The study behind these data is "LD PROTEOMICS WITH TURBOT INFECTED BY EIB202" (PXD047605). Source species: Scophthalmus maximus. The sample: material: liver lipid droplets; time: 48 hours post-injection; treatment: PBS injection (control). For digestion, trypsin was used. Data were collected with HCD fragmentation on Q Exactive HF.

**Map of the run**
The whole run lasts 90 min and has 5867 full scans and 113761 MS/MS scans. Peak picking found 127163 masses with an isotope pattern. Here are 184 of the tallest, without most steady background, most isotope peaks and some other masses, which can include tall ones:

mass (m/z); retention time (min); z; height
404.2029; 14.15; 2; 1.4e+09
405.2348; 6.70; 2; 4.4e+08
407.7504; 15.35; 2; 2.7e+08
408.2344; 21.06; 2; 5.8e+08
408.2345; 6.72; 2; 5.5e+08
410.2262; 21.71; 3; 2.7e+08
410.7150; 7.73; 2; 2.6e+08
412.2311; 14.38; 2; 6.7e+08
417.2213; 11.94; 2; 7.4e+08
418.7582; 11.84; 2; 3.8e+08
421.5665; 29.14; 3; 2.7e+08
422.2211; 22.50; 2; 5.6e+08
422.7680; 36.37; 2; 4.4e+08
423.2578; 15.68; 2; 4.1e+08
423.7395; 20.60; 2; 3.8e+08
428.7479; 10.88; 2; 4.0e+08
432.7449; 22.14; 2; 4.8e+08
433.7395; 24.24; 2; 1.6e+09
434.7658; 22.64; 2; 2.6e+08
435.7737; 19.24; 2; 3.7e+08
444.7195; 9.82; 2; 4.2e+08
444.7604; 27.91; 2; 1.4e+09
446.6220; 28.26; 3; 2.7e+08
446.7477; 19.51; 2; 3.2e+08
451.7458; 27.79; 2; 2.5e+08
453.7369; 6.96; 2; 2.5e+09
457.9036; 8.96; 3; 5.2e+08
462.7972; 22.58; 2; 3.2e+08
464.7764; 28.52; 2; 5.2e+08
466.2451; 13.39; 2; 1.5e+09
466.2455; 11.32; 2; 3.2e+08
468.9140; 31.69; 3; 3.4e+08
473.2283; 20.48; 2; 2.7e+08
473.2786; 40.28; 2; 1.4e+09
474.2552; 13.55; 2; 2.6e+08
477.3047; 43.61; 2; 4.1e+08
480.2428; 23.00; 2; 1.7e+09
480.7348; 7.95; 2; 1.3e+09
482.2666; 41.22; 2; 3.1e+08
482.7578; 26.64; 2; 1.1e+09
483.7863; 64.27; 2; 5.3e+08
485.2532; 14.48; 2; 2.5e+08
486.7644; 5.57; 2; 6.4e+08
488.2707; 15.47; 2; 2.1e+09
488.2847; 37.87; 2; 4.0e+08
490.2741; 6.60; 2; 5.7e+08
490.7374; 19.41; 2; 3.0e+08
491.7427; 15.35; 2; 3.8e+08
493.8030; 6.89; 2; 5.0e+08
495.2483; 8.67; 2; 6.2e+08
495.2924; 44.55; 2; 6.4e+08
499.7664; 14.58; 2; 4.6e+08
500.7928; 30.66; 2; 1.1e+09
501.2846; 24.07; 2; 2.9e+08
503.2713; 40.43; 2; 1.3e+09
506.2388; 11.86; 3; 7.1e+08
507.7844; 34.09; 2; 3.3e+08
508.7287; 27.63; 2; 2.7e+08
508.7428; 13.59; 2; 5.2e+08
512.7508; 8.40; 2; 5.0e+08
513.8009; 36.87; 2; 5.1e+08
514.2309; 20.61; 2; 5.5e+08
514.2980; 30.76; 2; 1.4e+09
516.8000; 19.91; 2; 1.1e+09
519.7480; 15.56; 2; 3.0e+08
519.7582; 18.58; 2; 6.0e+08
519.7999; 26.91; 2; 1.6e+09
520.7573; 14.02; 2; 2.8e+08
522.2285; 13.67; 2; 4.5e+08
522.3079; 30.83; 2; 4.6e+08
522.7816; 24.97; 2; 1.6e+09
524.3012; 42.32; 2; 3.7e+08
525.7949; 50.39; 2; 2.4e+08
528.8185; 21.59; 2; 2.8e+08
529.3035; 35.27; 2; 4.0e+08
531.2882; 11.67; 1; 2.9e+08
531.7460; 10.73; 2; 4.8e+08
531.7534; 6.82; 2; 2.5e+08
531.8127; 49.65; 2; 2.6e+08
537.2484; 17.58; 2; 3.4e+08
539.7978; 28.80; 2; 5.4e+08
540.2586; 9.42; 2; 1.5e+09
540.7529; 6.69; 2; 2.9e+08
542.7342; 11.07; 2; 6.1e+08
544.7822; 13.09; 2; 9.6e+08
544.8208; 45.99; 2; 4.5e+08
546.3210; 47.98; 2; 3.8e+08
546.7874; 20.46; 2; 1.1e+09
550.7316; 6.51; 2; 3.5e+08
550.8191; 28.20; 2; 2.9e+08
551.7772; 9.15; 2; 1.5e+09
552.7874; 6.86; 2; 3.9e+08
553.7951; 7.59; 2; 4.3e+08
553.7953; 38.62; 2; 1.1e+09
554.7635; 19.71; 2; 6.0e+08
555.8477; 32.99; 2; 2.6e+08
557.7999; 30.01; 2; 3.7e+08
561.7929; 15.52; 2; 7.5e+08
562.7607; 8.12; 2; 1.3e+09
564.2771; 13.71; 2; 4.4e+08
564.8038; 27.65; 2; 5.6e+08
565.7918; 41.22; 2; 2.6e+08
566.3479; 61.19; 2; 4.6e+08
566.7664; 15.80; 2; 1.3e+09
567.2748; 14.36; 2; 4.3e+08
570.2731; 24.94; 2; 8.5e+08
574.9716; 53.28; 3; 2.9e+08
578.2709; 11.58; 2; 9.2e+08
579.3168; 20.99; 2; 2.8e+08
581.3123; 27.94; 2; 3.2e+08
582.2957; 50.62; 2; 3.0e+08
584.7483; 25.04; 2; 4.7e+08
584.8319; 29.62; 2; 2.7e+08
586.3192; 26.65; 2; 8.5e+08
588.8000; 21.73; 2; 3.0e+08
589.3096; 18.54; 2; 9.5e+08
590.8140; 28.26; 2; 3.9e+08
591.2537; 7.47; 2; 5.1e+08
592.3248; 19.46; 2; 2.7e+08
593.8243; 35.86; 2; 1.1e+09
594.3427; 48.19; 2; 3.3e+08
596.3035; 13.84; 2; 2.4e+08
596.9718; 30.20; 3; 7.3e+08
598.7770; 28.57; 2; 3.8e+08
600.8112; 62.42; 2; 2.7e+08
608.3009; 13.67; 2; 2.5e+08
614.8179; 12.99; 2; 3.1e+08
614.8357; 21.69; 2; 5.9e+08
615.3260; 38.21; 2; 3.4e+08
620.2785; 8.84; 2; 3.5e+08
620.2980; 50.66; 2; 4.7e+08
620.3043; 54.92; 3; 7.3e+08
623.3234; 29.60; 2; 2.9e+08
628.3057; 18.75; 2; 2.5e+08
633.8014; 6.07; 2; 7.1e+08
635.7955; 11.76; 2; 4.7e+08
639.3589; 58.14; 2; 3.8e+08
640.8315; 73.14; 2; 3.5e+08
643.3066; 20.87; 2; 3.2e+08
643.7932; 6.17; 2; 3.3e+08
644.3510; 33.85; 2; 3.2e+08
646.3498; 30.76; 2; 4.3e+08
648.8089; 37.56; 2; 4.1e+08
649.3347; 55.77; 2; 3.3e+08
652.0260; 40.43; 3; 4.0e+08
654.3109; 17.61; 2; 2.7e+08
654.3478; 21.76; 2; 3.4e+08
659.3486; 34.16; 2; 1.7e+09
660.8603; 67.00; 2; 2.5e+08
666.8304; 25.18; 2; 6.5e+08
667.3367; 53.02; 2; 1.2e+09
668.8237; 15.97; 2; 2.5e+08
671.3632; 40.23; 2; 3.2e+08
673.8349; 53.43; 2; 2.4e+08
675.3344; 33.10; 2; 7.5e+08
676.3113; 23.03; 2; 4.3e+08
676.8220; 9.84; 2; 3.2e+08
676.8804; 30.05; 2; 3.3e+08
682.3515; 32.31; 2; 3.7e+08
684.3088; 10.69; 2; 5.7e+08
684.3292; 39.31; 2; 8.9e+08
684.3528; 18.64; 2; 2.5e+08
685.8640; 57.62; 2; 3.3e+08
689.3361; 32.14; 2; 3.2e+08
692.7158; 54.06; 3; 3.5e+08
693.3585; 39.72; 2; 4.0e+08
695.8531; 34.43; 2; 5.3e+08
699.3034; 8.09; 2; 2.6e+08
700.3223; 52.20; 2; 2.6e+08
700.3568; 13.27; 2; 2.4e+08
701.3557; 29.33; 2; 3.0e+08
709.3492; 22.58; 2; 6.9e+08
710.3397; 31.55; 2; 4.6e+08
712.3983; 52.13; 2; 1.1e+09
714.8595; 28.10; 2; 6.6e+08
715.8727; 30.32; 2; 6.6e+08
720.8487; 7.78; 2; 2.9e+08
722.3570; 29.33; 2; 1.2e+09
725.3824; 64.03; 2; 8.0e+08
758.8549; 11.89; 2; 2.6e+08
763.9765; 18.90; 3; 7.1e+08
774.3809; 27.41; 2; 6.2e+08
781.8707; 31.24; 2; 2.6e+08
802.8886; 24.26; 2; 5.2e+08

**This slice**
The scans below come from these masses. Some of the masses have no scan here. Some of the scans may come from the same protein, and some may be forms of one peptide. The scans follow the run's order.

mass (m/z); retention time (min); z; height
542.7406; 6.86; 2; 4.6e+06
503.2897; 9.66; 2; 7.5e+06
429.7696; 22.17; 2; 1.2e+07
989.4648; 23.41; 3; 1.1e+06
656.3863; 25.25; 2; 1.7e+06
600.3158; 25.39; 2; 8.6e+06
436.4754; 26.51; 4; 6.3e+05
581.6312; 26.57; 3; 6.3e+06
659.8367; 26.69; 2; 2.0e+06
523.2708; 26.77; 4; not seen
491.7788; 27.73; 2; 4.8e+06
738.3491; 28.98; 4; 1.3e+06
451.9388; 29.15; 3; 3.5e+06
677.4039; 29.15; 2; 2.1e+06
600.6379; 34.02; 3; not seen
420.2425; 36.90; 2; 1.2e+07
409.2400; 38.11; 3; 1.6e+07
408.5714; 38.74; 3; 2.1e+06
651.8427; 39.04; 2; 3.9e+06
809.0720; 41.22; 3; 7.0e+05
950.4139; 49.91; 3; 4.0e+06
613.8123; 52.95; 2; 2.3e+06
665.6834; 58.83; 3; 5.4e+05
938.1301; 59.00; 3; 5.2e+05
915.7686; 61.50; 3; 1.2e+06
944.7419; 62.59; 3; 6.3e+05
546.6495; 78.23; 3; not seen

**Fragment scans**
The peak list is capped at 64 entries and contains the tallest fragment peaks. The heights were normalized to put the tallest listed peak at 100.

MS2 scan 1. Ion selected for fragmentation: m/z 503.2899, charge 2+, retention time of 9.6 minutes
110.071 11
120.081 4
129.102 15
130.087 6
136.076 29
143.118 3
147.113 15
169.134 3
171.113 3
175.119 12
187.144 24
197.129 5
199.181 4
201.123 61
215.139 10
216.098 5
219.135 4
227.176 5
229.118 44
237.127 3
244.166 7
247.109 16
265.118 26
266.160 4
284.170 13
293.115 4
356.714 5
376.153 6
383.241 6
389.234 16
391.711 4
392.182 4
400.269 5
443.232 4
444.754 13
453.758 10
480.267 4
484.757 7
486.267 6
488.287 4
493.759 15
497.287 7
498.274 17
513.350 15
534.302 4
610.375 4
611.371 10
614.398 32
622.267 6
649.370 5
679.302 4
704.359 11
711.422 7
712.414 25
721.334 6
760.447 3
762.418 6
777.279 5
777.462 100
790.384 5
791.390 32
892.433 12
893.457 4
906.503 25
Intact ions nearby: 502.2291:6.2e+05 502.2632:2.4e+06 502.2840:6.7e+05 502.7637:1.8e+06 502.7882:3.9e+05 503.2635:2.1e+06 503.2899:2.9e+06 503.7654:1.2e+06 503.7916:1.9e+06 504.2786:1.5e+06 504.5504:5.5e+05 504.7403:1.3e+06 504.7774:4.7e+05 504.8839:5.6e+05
Marked peaks: y1 +K (147.113); y2 +P (244.166); y3 +R (400.269); y4 +L (513.350); y5 +T (614.398); y6 +Y (777.462); y6(2+) (389.234); y7 +E (906.503); y7(2+) (453.758); b2 +VE (229.118); b3 +Y (392.182); b6 +TLR (762.418); y1-H2O (129.102); y1-NH3 (130.087); y3-NH3 (383.241); y7-H2O(2+) (444.754); a2 (201.123); internal TL-CO (187.144); internal TL-H2O (197.129); internal TL (215.139); internal YT-H2O (247.109); internal YT (265.118); internal EY (293.115); internal YTLR (534.302); imm(Y) (136.076)
Call: VEYTLRPK (confidence 0.99)

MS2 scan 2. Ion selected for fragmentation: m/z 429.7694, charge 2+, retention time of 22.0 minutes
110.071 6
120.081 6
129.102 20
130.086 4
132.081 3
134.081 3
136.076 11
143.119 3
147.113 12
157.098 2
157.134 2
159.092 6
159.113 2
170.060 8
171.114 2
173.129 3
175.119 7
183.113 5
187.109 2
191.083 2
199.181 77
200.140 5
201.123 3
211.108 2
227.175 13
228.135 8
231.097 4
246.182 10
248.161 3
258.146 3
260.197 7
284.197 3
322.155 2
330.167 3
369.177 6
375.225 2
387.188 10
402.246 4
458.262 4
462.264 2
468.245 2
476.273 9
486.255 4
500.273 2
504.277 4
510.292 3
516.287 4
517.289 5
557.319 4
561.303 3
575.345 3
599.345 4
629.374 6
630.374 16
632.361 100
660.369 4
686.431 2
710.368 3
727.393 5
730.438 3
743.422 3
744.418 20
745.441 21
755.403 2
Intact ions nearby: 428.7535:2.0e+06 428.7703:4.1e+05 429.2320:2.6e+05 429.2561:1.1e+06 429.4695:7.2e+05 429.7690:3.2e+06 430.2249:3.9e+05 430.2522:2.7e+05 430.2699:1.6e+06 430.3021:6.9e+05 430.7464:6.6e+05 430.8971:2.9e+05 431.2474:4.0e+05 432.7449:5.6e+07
Marked peaks: no assignments
Call: unknown

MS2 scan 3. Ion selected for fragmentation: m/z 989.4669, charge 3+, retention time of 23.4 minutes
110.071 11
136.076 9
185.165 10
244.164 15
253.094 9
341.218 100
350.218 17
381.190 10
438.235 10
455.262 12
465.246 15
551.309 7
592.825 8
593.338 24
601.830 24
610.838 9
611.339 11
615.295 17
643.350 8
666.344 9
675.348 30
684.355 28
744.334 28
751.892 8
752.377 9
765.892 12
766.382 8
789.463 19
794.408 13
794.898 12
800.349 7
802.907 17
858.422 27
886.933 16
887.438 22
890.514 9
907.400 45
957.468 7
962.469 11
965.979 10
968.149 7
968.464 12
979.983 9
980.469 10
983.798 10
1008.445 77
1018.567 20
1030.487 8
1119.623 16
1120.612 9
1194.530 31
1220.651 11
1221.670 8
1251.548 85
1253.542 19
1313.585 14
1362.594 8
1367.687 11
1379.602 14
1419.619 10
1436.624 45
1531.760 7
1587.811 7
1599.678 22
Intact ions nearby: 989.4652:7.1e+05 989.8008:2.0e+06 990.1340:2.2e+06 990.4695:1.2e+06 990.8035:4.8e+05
Marked peaks: y2 +PK (244.164); y3 +P (341.218); y4 +N (455.262); y5 +C(cam) (615.295); y6 +E (744.334); y7 +Y (907.400); y8 +T (1008.445); y9 +W (1194.530); y10 +G (1251.548); y11 +Q (1379.602); y12 +G (1436.624); y13 +Y (1599.678); y13(2+) (800.349); b3 +IVH (350.218); b4 +D (465.246); b5 +K (593.338); b7 +PV (789.463); b8 +T (890.514); b10 +GA (1018.567); b11 +T (1119.623); b12 +T (1220.651); b12(2+) (610.838); b13 +M(ox) (1367.687); b13(2+) (684.355); b14(2+) +Y (765.892); b15 +G (1587.811); b15(2+) (794.408); b16(2+) +Q (858.422); b17(2+) +G (886.933); b18(2+) +W (979.983); b19(2+) +T (1030.487); b23(2+) (1313.585); y4-NH3 (438.235); y11-NH3 (1362.594); y12-NH3 (1419.619); b11-H2O(2+) (551.309); b12-H2O(2+) (601.830); b13-H2O(2+) (675.348); a2 (185.165); p-NH3(3+) (983.798); internal HD (253.094); internal HDK (381.190); imm(H) (110.071); imm(Y) (136.076); b12(2+) 13C (611.339); b17(2+) 13C (887.438)
Call: IVHDKPVTGATTM(ox)YGQGWTYEC(cam)NPPK (confidence 0.99)

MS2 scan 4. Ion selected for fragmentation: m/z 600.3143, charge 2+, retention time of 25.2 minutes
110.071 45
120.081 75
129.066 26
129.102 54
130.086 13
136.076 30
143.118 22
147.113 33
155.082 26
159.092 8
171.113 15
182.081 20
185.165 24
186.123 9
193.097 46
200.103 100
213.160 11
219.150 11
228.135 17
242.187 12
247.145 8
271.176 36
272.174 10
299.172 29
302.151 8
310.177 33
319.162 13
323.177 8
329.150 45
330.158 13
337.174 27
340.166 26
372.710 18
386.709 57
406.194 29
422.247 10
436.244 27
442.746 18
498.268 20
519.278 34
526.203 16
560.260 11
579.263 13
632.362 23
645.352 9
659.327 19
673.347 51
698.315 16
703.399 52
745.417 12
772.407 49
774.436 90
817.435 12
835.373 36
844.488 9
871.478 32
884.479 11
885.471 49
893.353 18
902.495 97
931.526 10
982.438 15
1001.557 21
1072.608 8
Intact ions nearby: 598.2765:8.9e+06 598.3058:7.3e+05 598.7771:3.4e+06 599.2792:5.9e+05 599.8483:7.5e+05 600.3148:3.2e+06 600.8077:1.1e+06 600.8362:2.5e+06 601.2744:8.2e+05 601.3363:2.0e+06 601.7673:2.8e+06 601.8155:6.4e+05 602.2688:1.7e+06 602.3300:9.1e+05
Marked peaks: y1 +Y (182.081); y2 +F (329.150); b2 +VL (213.160); b6 (673.347); b6(2+) (337.174); b7 +V (772.407); b7(2+) (386.709); b8 +V (871.478); b8(2+) (436.244); a2 (185.165); imm(H) (110.071); imm(F) (120.081); imm(Y) (136.076)
Call: VLHGEHVVFY (confidence 0.95)

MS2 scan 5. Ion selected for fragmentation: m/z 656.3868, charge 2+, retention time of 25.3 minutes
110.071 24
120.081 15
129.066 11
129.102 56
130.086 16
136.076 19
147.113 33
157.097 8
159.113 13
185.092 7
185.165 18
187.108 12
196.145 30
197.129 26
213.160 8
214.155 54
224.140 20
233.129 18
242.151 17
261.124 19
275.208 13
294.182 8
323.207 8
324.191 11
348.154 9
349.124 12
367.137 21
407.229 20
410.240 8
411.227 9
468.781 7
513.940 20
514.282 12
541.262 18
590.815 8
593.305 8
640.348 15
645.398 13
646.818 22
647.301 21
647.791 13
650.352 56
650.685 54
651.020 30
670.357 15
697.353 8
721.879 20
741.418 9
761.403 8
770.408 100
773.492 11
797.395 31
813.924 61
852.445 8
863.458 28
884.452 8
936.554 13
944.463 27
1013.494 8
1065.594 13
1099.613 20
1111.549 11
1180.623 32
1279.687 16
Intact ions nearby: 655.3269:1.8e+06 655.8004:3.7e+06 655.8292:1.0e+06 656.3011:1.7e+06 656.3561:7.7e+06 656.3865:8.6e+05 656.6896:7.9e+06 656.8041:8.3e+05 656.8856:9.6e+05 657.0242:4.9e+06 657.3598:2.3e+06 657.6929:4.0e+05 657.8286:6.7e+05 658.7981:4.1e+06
Marked peaks: y1 +K (147.113); y7 (741.418); y11 (1099.613); b2 +VL (213.160); y1-H2O (129.102); y1-NH3 (130.086); a2 (185.165)
Call: VLSGTIQAGQPLK (confidence 0.35)
Likely interfering peptide: QIVSPYVDEYKEQLKK, charge 3, m/z 656.35; its peaks: b2 (242.151); y2 (275.208); y5 (645.398); y6 (773.492); y7 (936.554); y8 (1065.594); y9 (1180.623); y10 (1279.687)

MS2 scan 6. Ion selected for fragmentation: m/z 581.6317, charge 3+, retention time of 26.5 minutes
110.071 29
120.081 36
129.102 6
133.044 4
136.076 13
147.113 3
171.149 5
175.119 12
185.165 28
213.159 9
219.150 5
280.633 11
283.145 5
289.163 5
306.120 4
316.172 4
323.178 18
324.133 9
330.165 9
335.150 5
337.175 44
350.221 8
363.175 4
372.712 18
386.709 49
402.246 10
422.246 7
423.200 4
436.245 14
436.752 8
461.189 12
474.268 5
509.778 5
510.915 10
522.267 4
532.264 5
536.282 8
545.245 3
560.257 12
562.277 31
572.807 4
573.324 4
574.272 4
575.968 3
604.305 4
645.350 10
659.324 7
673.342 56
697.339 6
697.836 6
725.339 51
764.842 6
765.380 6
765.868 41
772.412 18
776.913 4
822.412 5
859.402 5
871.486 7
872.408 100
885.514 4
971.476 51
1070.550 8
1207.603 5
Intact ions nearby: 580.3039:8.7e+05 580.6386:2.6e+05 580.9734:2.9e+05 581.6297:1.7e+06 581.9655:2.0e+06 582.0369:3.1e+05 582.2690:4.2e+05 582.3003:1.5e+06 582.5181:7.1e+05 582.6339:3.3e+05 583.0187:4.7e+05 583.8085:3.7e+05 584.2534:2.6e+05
Relative to scan 4, this peptide measures about 543.26 Da heavier. Shared peaks include that scan's b2, b6, b6(2+), b7, b7(2+), b8 and b8(2+). Moved by the same mass: scan 4's y1 to 725.339 (y5 here), y2 to 872.408 (y6 here).
Marked peaks: y1 +R (175.119); y2 +N (289.163); y3 +L (402.246); y4 +C(cam) (562.277); y5 +Y (725.339); y5(2+) (363.175); y6 +F (872.408); y7 +V (971.476); y8 +V (1070.550); y9 +H (1207.603); y9(2+) (604.305); y11(2+) +GE (697.339); y12(2+) +H (765.868); y12(3+) (510.915); y13(2+) +L (822.412); b2 +VL (213.159); b3 +H (350.221); b5 +GE (536.282); b6 +H (673.342); b6(2+) (337.175); b7 +V (772.412); b7(2+) (386.709); b8 +V (871.486); b8(2+) (436.245); b9(2+) +F (509.778); y4-NH3 (545.245); a2 (185.165); a6 (645.350); internal HGE-H2O (306.120); internal HGE (324.133); internal GEHV (423.200); internal HGEH (461.189); imm(H) (110.071); imm(F) (120.081); imm(C(cam)) (133.044); imm(Y) (136.076); y11(2+) 13C (697.836)
Call: VLHGEHVVFYC(cam)LNR (confidence 0.99)

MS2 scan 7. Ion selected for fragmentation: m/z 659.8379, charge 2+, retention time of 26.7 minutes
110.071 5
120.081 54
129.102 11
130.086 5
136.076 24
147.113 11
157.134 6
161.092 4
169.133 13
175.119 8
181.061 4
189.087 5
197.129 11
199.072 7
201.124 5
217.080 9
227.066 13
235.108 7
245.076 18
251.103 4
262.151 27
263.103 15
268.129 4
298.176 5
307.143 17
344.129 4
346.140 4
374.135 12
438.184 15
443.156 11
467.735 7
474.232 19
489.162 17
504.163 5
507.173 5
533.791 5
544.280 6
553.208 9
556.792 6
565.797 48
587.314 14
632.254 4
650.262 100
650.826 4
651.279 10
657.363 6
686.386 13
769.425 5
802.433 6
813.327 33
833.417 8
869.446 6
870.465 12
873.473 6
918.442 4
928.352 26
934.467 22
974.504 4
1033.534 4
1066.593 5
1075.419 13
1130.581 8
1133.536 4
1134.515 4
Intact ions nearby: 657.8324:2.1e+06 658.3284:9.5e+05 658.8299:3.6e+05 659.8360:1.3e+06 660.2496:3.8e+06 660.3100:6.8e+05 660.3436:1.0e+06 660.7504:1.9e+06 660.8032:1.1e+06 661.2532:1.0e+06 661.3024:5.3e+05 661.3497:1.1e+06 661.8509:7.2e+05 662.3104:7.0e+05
Marked peaks: y1 +R (175.119); y2 +S (262.151); y4 +PD (474.232); y5 +L (587.314); y6 +V (686.386); y7 +M(ox) (833.417); y8 +T (934.467); y8(2+) (467.735); y9 +V (1033.534); y10 +P (1130.581); y10(2+) (565.797); b2 +ST (189.087); y7-CH4SO (769.425); y8-CH4SO (870.465); y10-CH4SO (1066.593); y10-H2O(2+) (556.792); b3-H2O (268.129); a2 (161.092); p-H2O(2+) (650.826); internal TPV (298.176); internal PVTM(ox)V (544.280); internal PVTM(ox)VL (657.363)
Call: STPVTM(ox)VLPDSR (confidence 0.99)
Likely interfering peptide: EDFDYPDMC(cam)K, charge 2, m/z 660.25; its peaks: y1 (147.113); b2 (245.076); y2 (307.143); y3 (438.184); b4 (507.173); y4 (553.208); y5 (650.262); y6 (813.327); y7 (928.352); y8 (1075.419)

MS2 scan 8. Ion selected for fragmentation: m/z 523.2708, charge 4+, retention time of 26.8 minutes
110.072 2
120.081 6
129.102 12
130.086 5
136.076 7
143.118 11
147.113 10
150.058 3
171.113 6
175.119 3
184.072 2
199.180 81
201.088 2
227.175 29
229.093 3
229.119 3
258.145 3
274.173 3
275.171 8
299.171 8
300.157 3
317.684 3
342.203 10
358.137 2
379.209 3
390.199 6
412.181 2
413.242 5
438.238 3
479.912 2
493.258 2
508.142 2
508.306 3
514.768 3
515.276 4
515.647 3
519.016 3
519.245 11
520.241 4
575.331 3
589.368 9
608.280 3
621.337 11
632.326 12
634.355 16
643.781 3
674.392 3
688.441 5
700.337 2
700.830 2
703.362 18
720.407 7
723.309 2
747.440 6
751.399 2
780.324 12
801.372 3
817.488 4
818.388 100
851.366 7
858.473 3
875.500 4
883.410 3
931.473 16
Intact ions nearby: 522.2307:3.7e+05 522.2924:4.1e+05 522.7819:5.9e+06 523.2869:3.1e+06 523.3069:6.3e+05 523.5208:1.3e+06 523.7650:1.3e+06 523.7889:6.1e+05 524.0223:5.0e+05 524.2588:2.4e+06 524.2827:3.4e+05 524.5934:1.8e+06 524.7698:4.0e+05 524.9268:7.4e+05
Marked peaks: no assignments
Call: unassigned
Seems to contain ions of: LLDALEDQK, charge 2, m/z 522.78; its peaks: y1 (147.113); b2 (227.175); y2 (275.171); b3 (342.203); y3 (390.199); b4 (413.242); y5 (632.326); y6 (703.362); y7 (818.388); y8 (931.473)

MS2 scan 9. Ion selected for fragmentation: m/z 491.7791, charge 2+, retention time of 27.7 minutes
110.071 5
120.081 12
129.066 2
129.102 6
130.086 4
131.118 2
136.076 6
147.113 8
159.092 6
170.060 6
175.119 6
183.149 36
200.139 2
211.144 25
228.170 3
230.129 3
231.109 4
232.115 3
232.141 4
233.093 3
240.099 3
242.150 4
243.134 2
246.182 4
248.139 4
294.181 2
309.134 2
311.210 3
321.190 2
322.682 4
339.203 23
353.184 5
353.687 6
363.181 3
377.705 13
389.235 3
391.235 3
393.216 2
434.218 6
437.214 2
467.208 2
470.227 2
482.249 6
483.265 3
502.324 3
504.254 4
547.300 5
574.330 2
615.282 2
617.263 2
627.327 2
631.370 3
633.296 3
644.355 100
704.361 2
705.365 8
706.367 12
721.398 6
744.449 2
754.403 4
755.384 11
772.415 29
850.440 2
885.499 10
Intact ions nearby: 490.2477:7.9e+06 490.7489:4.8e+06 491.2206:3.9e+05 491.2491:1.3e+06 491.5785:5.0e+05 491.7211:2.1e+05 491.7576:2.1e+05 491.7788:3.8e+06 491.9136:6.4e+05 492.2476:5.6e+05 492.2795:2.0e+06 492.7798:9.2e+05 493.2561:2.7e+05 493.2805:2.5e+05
Marked peaks: y1 +R (175.119); y2 +G (232.141); y3 +M (363.181); y4 +A (434.218); y5 +L (547.300); y6 +P (644.355); y6(2+) (322.682); y7 +Q (772.415); y8 +L (885.499); b2 +PL (211.144); b3 +Q (339.203); y6-NH3 (627.327); y7-NH3 (755.384); b3-H2O (321.190); a2 (183.149); a3 (311.210); p-NH3(2+) (483.265); internal LQ (242.150)
Call: PLQPLAMGR (confidence 0.99)

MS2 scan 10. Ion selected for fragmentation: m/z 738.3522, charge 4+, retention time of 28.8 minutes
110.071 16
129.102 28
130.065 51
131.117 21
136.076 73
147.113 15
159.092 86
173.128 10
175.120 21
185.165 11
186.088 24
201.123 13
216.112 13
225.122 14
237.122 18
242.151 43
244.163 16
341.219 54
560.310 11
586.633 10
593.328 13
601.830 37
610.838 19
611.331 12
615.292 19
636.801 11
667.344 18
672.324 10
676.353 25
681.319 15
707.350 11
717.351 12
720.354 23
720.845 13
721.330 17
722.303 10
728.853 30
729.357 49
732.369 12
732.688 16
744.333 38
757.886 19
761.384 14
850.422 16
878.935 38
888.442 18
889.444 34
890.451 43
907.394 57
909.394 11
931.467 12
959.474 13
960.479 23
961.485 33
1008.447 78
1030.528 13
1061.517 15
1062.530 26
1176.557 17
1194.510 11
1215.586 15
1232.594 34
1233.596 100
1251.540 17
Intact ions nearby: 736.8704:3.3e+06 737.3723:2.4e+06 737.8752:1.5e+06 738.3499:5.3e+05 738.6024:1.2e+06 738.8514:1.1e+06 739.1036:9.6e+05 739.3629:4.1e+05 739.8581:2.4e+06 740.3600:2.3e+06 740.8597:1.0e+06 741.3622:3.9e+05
Compared with scan 3, this peptide measures about 16.00 Da lighter. Recurring here: that scan's y2, y3, y5, y6, y7, y8, y9 and y10. Shifted by that mass, divided by the ion's charge: that scan's b13(2+) to 676.353, b14(2+) to 757.886, b16(2+) to 850.422, b17(2+) to 878.935.
Marked peaks: y1 +K (147.113); y2 +P (244.163); y3 +P (341.219); y5 +C(cam)N (615.292); y6 +E (744.333); y7 +Y (907.394); y8 +T (1008.447); y9 +W (1194.510); y10 +G (1251.540); b11(2+) (560.310); b12(2+) +T (610.838); b13(2+) +M (676.353); b14(2+) +Y (757.886); b16(2+) +GQ (850.422); b17(2+) +G (878.935); y1-H2O (129.102); b12-H2O(2+) (601.830); b13-H2O(2+) (667.344); a2 (185.165); internal VT-CO (173.128); internal GQ (186.088); internal VT (201.123); imm(H) (110.071); imm(Y) (136.076); imm(W) (159.092)
Call: IVHDKPVTGATTMYGQGWTYEC(cam)NPPK (confidence 0.99)

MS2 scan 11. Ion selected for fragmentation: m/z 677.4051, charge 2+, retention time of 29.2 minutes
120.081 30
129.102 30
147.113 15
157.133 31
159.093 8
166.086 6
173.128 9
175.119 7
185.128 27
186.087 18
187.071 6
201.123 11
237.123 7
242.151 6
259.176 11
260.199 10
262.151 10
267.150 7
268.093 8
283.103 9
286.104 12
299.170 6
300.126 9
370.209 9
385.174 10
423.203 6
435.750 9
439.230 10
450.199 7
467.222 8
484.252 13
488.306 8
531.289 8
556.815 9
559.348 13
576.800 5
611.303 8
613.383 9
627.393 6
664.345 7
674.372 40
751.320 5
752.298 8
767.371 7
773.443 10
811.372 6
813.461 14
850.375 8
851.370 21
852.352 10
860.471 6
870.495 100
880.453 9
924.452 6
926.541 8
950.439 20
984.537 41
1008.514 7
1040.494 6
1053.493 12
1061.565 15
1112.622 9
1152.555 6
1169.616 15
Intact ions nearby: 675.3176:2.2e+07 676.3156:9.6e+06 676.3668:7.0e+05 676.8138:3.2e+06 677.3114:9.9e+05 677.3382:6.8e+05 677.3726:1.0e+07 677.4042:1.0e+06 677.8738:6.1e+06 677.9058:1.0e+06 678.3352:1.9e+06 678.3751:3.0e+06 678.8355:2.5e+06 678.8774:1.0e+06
Marked peaks: y1 +R (175.119); y5 (627.393); y7 +AD (813.461); y8 +I (926.541); y9 +W (1112.622); y9(2+) (556.815); imm(W) (159.093)
Call: KLWIADLKPNR (confidence 0.90)
Likely interfering peptide: ALGQNPVNAEVLK, charge 2, m/z 676.88; its peaks: y1 (147.113); b2 (185.128); b3 (242.151); y2 (260.199); b4 (370.209); b5 (484.252); y4 (488.306); y5 (559.348)

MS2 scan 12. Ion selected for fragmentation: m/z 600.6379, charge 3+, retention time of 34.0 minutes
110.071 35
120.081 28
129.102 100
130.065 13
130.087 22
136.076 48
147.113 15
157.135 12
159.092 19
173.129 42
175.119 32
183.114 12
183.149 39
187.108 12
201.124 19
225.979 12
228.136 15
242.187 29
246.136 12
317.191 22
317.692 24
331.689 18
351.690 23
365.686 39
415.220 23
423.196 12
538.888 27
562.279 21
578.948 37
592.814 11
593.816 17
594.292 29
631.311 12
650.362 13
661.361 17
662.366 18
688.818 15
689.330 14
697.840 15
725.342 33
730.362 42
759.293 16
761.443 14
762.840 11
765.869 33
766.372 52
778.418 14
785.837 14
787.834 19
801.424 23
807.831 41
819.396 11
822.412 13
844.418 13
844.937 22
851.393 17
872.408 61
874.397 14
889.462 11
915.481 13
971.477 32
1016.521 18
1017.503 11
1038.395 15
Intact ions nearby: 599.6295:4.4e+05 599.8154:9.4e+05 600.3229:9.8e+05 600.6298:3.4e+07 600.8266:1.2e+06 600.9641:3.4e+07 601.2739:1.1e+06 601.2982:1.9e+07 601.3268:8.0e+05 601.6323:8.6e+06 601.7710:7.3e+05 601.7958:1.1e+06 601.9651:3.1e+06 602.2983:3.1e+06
Relative to scan 6, the neutral mass is about 57.02 Da heavier. Shared peaks include scan 6's y1, y4, y5, y6, y7, y12(2+) and y13(2+). Moved by the same mass, divided by the ion's charge: that scan's b6 to 730.362, b6(2+) to 365.686, b7(2+) to 415.220.
Marked peaks: y1 +R (175.119); y4 +C(cam)LN (562.279); y5 +Y (725.342); y6 +F (872.408); y7 +V (971.477); y12(2+) (765.869); y13(2+) +L (822.412); b6 (730.362); b6(2+) (365.686); b7(2+) +V (415.220); a1 (129.102); a2 (242.187); internal GEHV (423.196); imm(H) (110.071); imm(F) (120.081); imm(Y) (136.076); y12(2+) 13C (766.372)
Call: (cam)-VLHGEHVVFYC(cam)LNR (confidence 0.80)

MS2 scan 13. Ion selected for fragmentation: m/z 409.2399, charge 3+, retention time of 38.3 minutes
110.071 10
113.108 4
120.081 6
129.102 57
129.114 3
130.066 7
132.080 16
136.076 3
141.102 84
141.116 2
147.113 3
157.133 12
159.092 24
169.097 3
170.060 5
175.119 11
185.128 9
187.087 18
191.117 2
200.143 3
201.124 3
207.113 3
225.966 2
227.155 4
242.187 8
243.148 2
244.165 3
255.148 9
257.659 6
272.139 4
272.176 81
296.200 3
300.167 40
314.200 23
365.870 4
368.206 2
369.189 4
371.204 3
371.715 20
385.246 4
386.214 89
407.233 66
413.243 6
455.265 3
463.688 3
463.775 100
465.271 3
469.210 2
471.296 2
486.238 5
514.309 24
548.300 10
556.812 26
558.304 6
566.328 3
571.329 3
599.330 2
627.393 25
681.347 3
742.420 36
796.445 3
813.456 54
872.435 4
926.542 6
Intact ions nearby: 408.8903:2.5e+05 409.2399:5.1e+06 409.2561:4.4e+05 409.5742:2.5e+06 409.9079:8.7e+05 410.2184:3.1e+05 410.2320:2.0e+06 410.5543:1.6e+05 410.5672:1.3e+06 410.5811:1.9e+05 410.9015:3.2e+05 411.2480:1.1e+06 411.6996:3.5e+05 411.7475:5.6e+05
Against scan 11, this peptide measures about 128.10 Da lighter. The peaks in common include that scan's y1, y5, y7, y8 and y9(2+).
Marked peaks: y1 +R (175.119); y3 +PN (386.214); y4 +K (514.309); y4(2+) (257.659); y5 +L (627.393); y5(2+) (314.200); y6 +D (742.420); y6(2+) (371.715); y7 +A (813.456); y7(2+) (407.233); y8 +I (926.542); y8(2+) (463.775); y9(2+) +W (556.812); b2 +LW (300.167); y2-NH3 (272.139); y3-H2O (368.206); y3-NH3 (369.189); y8-NH3(2+) (455.265); y9-NH3(2+) (548.300); a2 (272.176); internal IA-CO (157.133); internal IA (185.128); internal LK (242.187); internal WIA (371.204); internal WIAD (486.238); imm(R) (129.114); imm(W) (159.092)
Call: LWIADLKPNR (confidence 0.99)

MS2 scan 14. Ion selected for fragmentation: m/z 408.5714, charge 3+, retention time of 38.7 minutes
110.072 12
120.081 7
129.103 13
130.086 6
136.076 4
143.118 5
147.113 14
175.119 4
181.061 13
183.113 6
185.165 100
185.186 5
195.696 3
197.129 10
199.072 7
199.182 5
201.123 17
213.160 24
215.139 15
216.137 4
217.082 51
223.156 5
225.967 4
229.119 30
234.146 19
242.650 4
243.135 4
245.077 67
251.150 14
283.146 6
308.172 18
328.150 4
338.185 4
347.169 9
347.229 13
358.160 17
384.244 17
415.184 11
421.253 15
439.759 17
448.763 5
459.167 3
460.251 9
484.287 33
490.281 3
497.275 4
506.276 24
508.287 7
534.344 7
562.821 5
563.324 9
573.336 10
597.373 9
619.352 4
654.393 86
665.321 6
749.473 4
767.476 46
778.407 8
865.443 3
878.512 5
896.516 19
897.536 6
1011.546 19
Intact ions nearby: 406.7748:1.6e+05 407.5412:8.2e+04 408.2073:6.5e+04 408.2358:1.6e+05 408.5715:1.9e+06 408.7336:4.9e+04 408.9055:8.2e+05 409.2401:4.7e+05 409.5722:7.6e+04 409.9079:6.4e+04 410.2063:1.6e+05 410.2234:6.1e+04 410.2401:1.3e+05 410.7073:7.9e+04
Marked peaks: y1 +K (147.113); y2 +S (234.146); y3 +L (347.229); y4 +H (484.287); y4(2+) (242.650); y5 +I (597.373); y6 +G (654.393); y7 +L (767.476); y7(2+) (384.244); y8 +E (896.516); y8(2+) (448.763); y9 +D (1011.546); y9(2+) (506.276); y10(2+) +L (562.821); b2 +VL (213.160); y1-H2O (129.103); y1-NH3 (130.086); y2-H2O (216.137); y7-H2O (749.473); y8-H2O (878.512); y8-H2O(2+) (439.759); y9-H2O(2+) (497.275); a2 (185.165); internal LS-H2O (183.113); internal LS (201.123); internal EL-CO (215.139); internal DE-CO (217.082); internal IH-CO (223.156); internal LD (229.119); internal EL (243.135); internal DE (245.077); internal IH (251.150); internal GIH (308.172); internal HLS (338.185); internal LDE (358.160); internal DELG (415.184); internal LGIH (421.253); imm(H) (110.072)
Call: VLDELGIHLSK (confidence 0.99)

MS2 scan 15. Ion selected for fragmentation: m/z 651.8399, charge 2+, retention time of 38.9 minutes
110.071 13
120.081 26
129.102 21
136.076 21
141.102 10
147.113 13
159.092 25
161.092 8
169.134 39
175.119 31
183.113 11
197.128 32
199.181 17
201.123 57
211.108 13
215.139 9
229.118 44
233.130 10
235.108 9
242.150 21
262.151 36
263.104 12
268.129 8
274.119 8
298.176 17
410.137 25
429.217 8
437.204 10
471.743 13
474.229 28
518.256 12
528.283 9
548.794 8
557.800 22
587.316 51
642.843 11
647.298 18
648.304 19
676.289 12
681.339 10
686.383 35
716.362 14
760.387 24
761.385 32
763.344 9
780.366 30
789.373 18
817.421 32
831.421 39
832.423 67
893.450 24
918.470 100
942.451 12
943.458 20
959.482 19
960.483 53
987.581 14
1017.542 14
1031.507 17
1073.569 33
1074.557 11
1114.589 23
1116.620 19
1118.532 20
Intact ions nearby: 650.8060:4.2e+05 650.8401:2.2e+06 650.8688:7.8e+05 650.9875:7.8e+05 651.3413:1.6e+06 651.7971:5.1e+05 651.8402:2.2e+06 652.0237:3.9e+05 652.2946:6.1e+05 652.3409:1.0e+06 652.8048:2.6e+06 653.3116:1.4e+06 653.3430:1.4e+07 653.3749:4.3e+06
Relative to scan 7, this peptide measures about 16.00 Da lighter. Shared peaks include that scan's y1, y2, y4, y5 and y6. Shifted by that mass, divided by the ion's charge: scan 7's y7 to 817.421, y8 to 918.470, y9 to 1017.542, y10 to 1114.589, y10(2+) to 557.800.
Marked peaks: y1 +R (175.119); y2 +S (262.151); y4 +PD (474.229); y5 +L (587.316); y6 +V (686.383); y7 +M (817.421); y8 +T (918.470); y9 +V (1017.542); y10 +P (1114.589); y10(2+) (557.800); b7 (716.362); y10-H2O(2+) (548.794); b3-H2O (268.129); a2 (161.092); p-H2O(2+) (642.843); internal TPV (298.176); internal PVTM (429.217); internal PVTMV (528.283)
Call: STPVTMVLPDSR (confidence 0.99)

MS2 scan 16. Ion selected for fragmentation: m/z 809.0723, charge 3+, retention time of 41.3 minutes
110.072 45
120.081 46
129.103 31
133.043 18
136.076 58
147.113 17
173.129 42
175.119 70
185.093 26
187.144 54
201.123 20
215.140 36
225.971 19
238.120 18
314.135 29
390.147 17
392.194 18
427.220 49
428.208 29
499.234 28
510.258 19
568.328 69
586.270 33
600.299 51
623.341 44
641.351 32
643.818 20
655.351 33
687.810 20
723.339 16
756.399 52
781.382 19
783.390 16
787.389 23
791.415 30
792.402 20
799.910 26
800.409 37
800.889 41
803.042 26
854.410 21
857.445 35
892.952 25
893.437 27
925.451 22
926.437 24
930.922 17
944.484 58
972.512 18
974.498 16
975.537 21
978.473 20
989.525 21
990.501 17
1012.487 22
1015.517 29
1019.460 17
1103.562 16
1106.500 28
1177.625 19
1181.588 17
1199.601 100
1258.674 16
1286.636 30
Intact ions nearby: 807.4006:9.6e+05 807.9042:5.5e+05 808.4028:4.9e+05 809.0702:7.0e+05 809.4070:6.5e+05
Marked peaks: y1 +R (175.119); y6 (568.328); y7 +S (655.351); y8 +T (756.399); y9 +T (857.445); y10 +S (944.484); y11 +A (1015.517); y13 +PS (1199.601); y13(2+) (600.299); y14 +S (1286.636); y14(2+) (643.818); b2 +TL (215.140); b6 (641.351); y13-H2O (1181.588); b5-H2O (510.258); b6-H2O (623.341); a2 (187.144); internal PSE (314.135); internal C(cam)AAS (390.147); internal LPSE (427.220); internal PVC(cam)AA (499.234); internal PVC(cam)AAS (586.270); imm(C(cam)) (133.043)
Call: TLPSEIPVC(cam)AASPSASTTSPAGPAR (confidence 0.90)

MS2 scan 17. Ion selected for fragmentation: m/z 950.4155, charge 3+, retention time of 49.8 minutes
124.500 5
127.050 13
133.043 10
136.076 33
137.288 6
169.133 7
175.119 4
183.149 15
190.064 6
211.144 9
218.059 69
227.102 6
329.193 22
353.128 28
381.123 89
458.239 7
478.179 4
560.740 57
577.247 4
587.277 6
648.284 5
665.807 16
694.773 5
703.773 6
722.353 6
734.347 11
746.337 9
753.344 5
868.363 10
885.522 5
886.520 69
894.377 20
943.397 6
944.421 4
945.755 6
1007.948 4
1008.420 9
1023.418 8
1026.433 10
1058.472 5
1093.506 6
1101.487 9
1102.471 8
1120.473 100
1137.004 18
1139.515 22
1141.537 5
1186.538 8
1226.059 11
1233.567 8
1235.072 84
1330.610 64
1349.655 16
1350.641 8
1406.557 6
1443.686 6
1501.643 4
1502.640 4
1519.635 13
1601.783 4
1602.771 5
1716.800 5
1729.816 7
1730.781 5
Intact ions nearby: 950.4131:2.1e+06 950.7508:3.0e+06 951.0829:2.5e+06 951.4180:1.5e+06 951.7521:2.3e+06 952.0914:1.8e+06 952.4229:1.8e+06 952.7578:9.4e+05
Marked peaks: y1 +R (175.119); y3 +PG (329.193); y4 +E (458.239); y5 +E (587.277); y6 +F (734.347); y7 +C(cam) (894.377); y8 +E (1023.418); y9 +P (1120.473); y9(2+) (560.740); y10 +L (1233.567); y11 +P (1330.610); y11(2+) (665.807); y12 +L (1443.686); y12(2+) (722.353); y14 +GT (1601.783); y15 +D (1716.800); y19(2+) (1101.487); y20(2+) +A (1137.004); y21(2+) +V (1186.538); y22(2+) +P (1235.072); b2 +C(cam)G (218.059); b3 +Y (381.123); b4 +P (478.179); b5 +V (577.247); b6 +A (648.284); b13 (1406.557); b13(2+) (703.773); b14 +L (1519.635); y9-H2O (1102.471); y22-H2O(2+) (1226.059); b13-H2O(2+) (694.773); b14-H2O (1501.643); a1 (133.043); a2 (190.064); a3 (353.128); p-H2O(3+) (944.421); internal LP-CO (183.149); internal LP (211.144); internal PE (227.102); imm(Y) (136.076); b14-H2O 13C (1502.640)
Call: C(cam)GYPVASTC(cam)HDGTLPLPEC(cam)FEEPGR (confidence 0.99)

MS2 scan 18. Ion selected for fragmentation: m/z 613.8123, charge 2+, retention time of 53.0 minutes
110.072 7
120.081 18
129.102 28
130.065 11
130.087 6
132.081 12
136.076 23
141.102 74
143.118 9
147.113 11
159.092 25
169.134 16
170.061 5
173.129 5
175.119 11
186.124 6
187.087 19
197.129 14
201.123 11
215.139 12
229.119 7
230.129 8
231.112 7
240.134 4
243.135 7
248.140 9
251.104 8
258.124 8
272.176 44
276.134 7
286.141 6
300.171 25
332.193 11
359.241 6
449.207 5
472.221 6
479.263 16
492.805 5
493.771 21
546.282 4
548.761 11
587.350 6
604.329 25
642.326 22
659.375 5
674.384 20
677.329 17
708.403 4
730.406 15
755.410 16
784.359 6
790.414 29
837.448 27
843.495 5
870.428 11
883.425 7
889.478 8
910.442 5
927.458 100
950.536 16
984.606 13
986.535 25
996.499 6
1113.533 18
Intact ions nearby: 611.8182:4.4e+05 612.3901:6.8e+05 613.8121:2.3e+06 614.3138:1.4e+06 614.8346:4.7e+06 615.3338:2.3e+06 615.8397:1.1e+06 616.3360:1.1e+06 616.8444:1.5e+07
Marked peaks: y1 +K (147.113); y3 +NA (332.193); y4 +F (479.263); y5 +Y (642.326); y6 +I (755.410); y8 +GD (927.458); y9 +W (1113.533); b2 +LW (300.171); b4 +GD (472.221); y1-H2O (129.102); y1-NH3 (130.087); y2-NH3 (201.123); y9-NH3(2+) (548.761); a2 (272.176); internal GDI (286.141); internal GDIY (449.207); imm(F) (120.081); imm(Y) (136.076); imm(W) (159.092)
Call: LWGDIYFNAK (confidence 0.99)

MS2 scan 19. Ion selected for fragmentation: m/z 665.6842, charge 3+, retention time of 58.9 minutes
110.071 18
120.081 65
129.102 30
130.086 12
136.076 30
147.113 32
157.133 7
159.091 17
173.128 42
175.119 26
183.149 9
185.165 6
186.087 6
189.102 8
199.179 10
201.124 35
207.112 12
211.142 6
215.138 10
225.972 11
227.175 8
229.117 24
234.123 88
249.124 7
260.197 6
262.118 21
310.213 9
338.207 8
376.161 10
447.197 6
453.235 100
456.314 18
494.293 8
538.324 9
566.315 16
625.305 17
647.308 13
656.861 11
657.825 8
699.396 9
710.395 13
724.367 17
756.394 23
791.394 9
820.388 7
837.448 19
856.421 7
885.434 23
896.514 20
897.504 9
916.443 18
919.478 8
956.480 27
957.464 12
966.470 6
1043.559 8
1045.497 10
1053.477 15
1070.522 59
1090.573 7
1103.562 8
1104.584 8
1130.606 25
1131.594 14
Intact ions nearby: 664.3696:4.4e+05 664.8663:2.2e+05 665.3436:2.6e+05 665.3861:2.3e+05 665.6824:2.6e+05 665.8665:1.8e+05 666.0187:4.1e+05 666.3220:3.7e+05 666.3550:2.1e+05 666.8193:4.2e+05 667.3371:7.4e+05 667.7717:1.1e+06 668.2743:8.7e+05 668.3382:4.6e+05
Marked peaks: y1 +K (147.113); y4 +PIV (456.314); y6 +DQ (699.396); y8 +GC(cam) (916.443); y9 +E (1045.497); b6 (625.305); b7 +V (724.367); b8 +L (837.448); y1-H2O (129.102); y1-NH3 (130.086); imm(W) (159.091)
Call: VPAGNWVLIEGC(cam)DQPIVK (confidence 0.90)

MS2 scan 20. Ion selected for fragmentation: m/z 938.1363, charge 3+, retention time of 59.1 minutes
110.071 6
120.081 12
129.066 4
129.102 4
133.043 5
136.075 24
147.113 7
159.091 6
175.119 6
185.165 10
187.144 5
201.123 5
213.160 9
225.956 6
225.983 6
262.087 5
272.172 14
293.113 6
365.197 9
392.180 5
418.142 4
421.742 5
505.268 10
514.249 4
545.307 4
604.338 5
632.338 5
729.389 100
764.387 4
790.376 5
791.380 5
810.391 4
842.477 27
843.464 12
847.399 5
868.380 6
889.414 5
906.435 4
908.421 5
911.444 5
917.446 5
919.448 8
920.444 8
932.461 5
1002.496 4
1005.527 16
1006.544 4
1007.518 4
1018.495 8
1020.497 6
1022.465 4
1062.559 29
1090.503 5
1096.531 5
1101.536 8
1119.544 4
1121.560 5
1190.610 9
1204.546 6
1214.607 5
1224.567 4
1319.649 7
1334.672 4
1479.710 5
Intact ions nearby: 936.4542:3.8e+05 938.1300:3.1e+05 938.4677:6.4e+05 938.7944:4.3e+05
Marked peaks: y1 +R (175.119); y2 +P (272.172); y5 +TTA (545.307); y6 +S (632.338); y7 +P (729.389); y7(2+) (365.197); y8 +L (842.477); y8(2+) (421.742); y9 +Y (1005.527); y10 +G (1062.559); y11 +Q (1190.610); y12 +E (1319.649); y13 +C(cam) (1479.710); y15(2+) +LT (847.399); b2 +LV (213.160); b4 +YE (505.268); b5 +V (604.338); b8 +GEE (919.448); b9 +V (1018.495); b10 +T (1119.544); y16-NH3(2+) (889.414); y20-NH3(2+) (1096.531); b10-H2O (1101.536); b11-H2O (1214.607); a2 (185.165); p-NH3(3+) (932.461); internal VT (201.123); internal TC(cam) (262.087); internal YE (293.113); internal VYE (392.180); internal C(cam)EQ (418.142); imm(C(cam)) (133.043); imm(Y) (136.075); b8 13C (920.444)
Call: LVYEVGEEVTLTC(cam)EQGYLPSTTAPR (confidence 0.90)

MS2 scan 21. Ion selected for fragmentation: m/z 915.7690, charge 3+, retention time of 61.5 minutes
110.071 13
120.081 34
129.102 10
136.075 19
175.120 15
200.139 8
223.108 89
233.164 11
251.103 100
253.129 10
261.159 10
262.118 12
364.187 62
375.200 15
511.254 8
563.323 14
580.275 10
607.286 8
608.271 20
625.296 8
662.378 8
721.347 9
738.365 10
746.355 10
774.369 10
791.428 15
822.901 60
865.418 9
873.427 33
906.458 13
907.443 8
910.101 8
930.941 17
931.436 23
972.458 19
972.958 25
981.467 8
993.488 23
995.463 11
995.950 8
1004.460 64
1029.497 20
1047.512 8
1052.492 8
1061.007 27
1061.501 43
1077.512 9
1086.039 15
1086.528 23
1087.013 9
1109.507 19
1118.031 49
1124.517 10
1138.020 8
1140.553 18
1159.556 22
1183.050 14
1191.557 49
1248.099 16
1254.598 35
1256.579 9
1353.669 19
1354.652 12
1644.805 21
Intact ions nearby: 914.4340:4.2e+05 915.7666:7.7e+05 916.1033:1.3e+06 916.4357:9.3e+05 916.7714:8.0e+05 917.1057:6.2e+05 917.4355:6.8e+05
Marked peaks: y1 +R (175.120); y5 (563.323); y6 +V (662.378); y7 +E (791.428); y8 +D (906.458); y9 +S (993.488); y10 +F (1140.553); y11 +N (1254.598); y12 +V (1353.669); y14(2+) +GH (774.369); y15 +P (1644.805); y15(2+) (822.901); y16(2+) +T (873.427); y17(2+) +D (930.941); y18(2+) +M(ox) (1004.460); y19(2+) +I (1061.007); y20(2+) +N (1118.031); y21(2+) +F (1191.557); y22(2+) +L (1248.099); b2 +SY (251.103); b3 +L (364.187); b4 +F (511.254); b5 +N (625.296); b13(2+) (746.355); y18-CH4SO(2+) (972.458); y18-H2O(2+) (995.463); y18-NH3(2+) (995.950); y19-NH3(2+) (1052.492); y20-NH3(2+) (1109.507); y21-CH4SO(2+) (1159.556); y21-NH3(2+) (1183.050); b5-H2O (607.286); b5-NH3 (608.271); b6-NH3 (721.347); a2 (223.108); p-NH3(3+) (910.101); internal LF-CO (233.164); internal LF (261.159); internal FN (262.118); internal LFN (375.200); imm(H) (110.071); imm(F) (120.081); imm(Y) (136.075); y17(2+) 13C (931.436); y18-CH4SO(2+) 13C (972.958); y19(2+) 13C (1061.501)
Call: SYLFNIM(ox)DTPGHVNFSDEVTSSIR (confidence 0.99)

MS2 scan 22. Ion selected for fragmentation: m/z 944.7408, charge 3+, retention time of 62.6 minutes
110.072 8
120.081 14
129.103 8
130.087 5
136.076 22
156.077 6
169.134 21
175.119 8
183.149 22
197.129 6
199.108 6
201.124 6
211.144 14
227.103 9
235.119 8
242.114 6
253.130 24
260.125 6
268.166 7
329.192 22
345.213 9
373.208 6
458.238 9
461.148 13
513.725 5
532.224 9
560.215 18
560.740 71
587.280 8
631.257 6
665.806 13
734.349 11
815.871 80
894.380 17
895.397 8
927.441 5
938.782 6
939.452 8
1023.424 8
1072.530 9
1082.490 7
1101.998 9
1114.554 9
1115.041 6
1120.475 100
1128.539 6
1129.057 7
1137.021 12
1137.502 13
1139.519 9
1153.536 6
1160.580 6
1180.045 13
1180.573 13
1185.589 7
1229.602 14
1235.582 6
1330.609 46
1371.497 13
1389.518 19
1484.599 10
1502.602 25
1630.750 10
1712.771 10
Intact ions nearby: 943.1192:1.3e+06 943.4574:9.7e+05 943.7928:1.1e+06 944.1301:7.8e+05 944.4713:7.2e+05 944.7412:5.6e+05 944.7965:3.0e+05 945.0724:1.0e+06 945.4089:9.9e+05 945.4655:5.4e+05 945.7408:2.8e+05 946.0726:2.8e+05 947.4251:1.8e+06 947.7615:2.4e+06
Against scan 17, this peptide measures about 17.02 Da lighter. Shared peaks include that scan's y6, y7, y8, y9, y9(2+), y11, y11(2+) and y20(2+). Shifted by that mass: that scan's b4 to 461.148, b5 to 560.215, b6 to 631.257, b13 to 1389.518, b14 to 1502.602.
Marked peaks: y1 +R (175.119); y3 +PG (329.192); y4 +E (458.238); y5 +E (587.280); y6 +F (734.349); y7 +C(cam) (894.380); y8 +E (1023.424); y9 +P (1120.475); y9(2+) (560.740); y11 +PL (1330.609); y11(2+) (665.806); y16(2+) (927.441); y20(2+) (1137.021); b4 (461.148); b5 +V (560.215); b6 +A (631.257); b13 (1389.518); b14 +L (1502.602); b16 +PL (1712.771); b13-H2O (1371.497); b14-H2O (1484.599); a5 (532.224); internal PV-CO (169.134); internal LP-CO (183.149); internal PV (197.129); internal PE-CO (199.108); internal LP (211.144); internal PE (227.103); internal AST-H2O (242.114); internal AST (260.125); internal PVA (268.166); imm(H) (110.072); imm(F) (120.081); imm(Y) (136.076)
Call: C(pyrocam)GYPVASTC(cam)HDGTLPLPEC(cam)FEEPGR (confidence 0.70)

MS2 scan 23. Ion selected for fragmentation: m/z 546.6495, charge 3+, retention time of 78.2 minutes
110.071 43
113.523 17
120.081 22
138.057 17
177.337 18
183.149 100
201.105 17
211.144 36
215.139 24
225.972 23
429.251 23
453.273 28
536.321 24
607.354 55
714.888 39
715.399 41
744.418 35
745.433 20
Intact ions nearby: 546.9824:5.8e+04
Marked peaks: no assignments
Call: no peptide assigned

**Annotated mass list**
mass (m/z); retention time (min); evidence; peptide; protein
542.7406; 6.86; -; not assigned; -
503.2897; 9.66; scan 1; VEYTLRPK; Beta-2-glycoprotein 1 (A0A2U9BQI6)
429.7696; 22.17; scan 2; not assigned; -
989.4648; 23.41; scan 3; IVHDKPVTGATTM(ox)YGQGWTYEC(cam)NPPK; Beta-2-glycoprotein 1 (A0A2U9BQI6)
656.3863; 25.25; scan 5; VLSGTIQAGQPLK (only a guess); eftud2, if the peptide is right
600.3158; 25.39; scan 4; VLHGEHVVFY; Beta-2-glycoprotein 1 (A0A2U9BQI6)
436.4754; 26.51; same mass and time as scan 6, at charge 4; VLHGEHVVFYC(cam)LNR; Beta-2-glycoprotein 1 (A0A2U9BQI6)
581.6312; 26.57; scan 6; VLHGEHVVFYC(cam)LNR; Beta-2-glycoprotein 1 (A0A2U9BQI6)
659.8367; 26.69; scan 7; STPVTM(ox)VLPDSR; eftud2
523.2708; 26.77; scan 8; not assigned; -
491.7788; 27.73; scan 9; PLQPLAMGR; Beta-2-glycoprotein 1 (A0A2U9BQI6)
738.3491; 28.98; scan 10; IVHDKPVTGATTMYGQGWTYEC(cam)NPPK; Beta-2-glycoprotein 1 (A0A2U9BQI6)
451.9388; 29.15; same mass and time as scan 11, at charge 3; KLWIADLKPNR; Beta-2-glycoprotein 1 (A0A2U9BQI6)
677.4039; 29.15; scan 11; KLWIADLKPNR; Beta-2-glycoprotein 1 (A0A2U9BQI6)
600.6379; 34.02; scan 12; (cam)-VLHGEHVVFYC(cam)LNR (uncertain); Beta-2-glycoprotein 1 (A0A2U9BQI6), if the peptide is right
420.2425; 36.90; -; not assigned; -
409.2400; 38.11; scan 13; LWIADLKPNR; Beta-2-glycoprotein 1 (A0A2U9BQI6)
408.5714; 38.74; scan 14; VLDELGIHLSK; eftud2
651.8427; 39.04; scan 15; STPVTMVLPDSR; eftud2
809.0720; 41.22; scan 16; TLPSEIPVC(cam)AASPSASTTSPAGPAR; Beta-2-glycoprotein 1 (A0A2U9BQI6)
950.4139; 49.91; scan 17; C(cam)GYPVASTC(cam)HDGTLPLPEC(cam)FEEPGR; Beta-2-glycoprotein 1 (A0A2U9BQI6)
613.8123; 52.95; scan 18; LWGDIYFNAK; eftud2
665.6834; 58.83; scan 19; VPAGNWVLIEGC(cam)DQPIVK; eftud2
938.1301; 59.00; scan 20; LVYEVGEEVTLTC(cam)EQGYLPSTTAPR; Beta-2-glycoprotein 1 (A0A2U9BQI6)
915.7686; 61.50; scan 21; SYLFNIM(ox)DTPGHVNFSDEVTSSIR; eftud2
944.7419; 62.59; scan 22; C(pyrocam)GYPVASTC(cam)HDGTLPLPEC(cam)FEEPGR (uncertain); Beta-2-glycoprotein 1 (A0A2U9BQI6), if the peptide is right
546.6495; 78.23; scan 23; not assigned; -

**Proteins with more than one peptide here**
- Scans 1, 3, 4, 6, 9, 10, 11, 13, 16, 17 and 20: 10 peptides of Beta-2-glycoprotein 1 (SMAX5B_007334, A0A2U9BQI6). These scans cover residues 94-118, 145-153, 209-234, 334-358 and 362-419 of its 421 residues. Scans 12 and 22 may belong here too.
- Scans 7, 14, 15, 18, 19 and 21: 5 peptides of 116 kDa U5 small nuclear ribonucleoprotein component (eftud2, A0A2U9CU03). These scans cover residues 182-193, 196-219, 342-351, 394-404 and 543-560 of its 971 residues. Scan 5 may belong here too.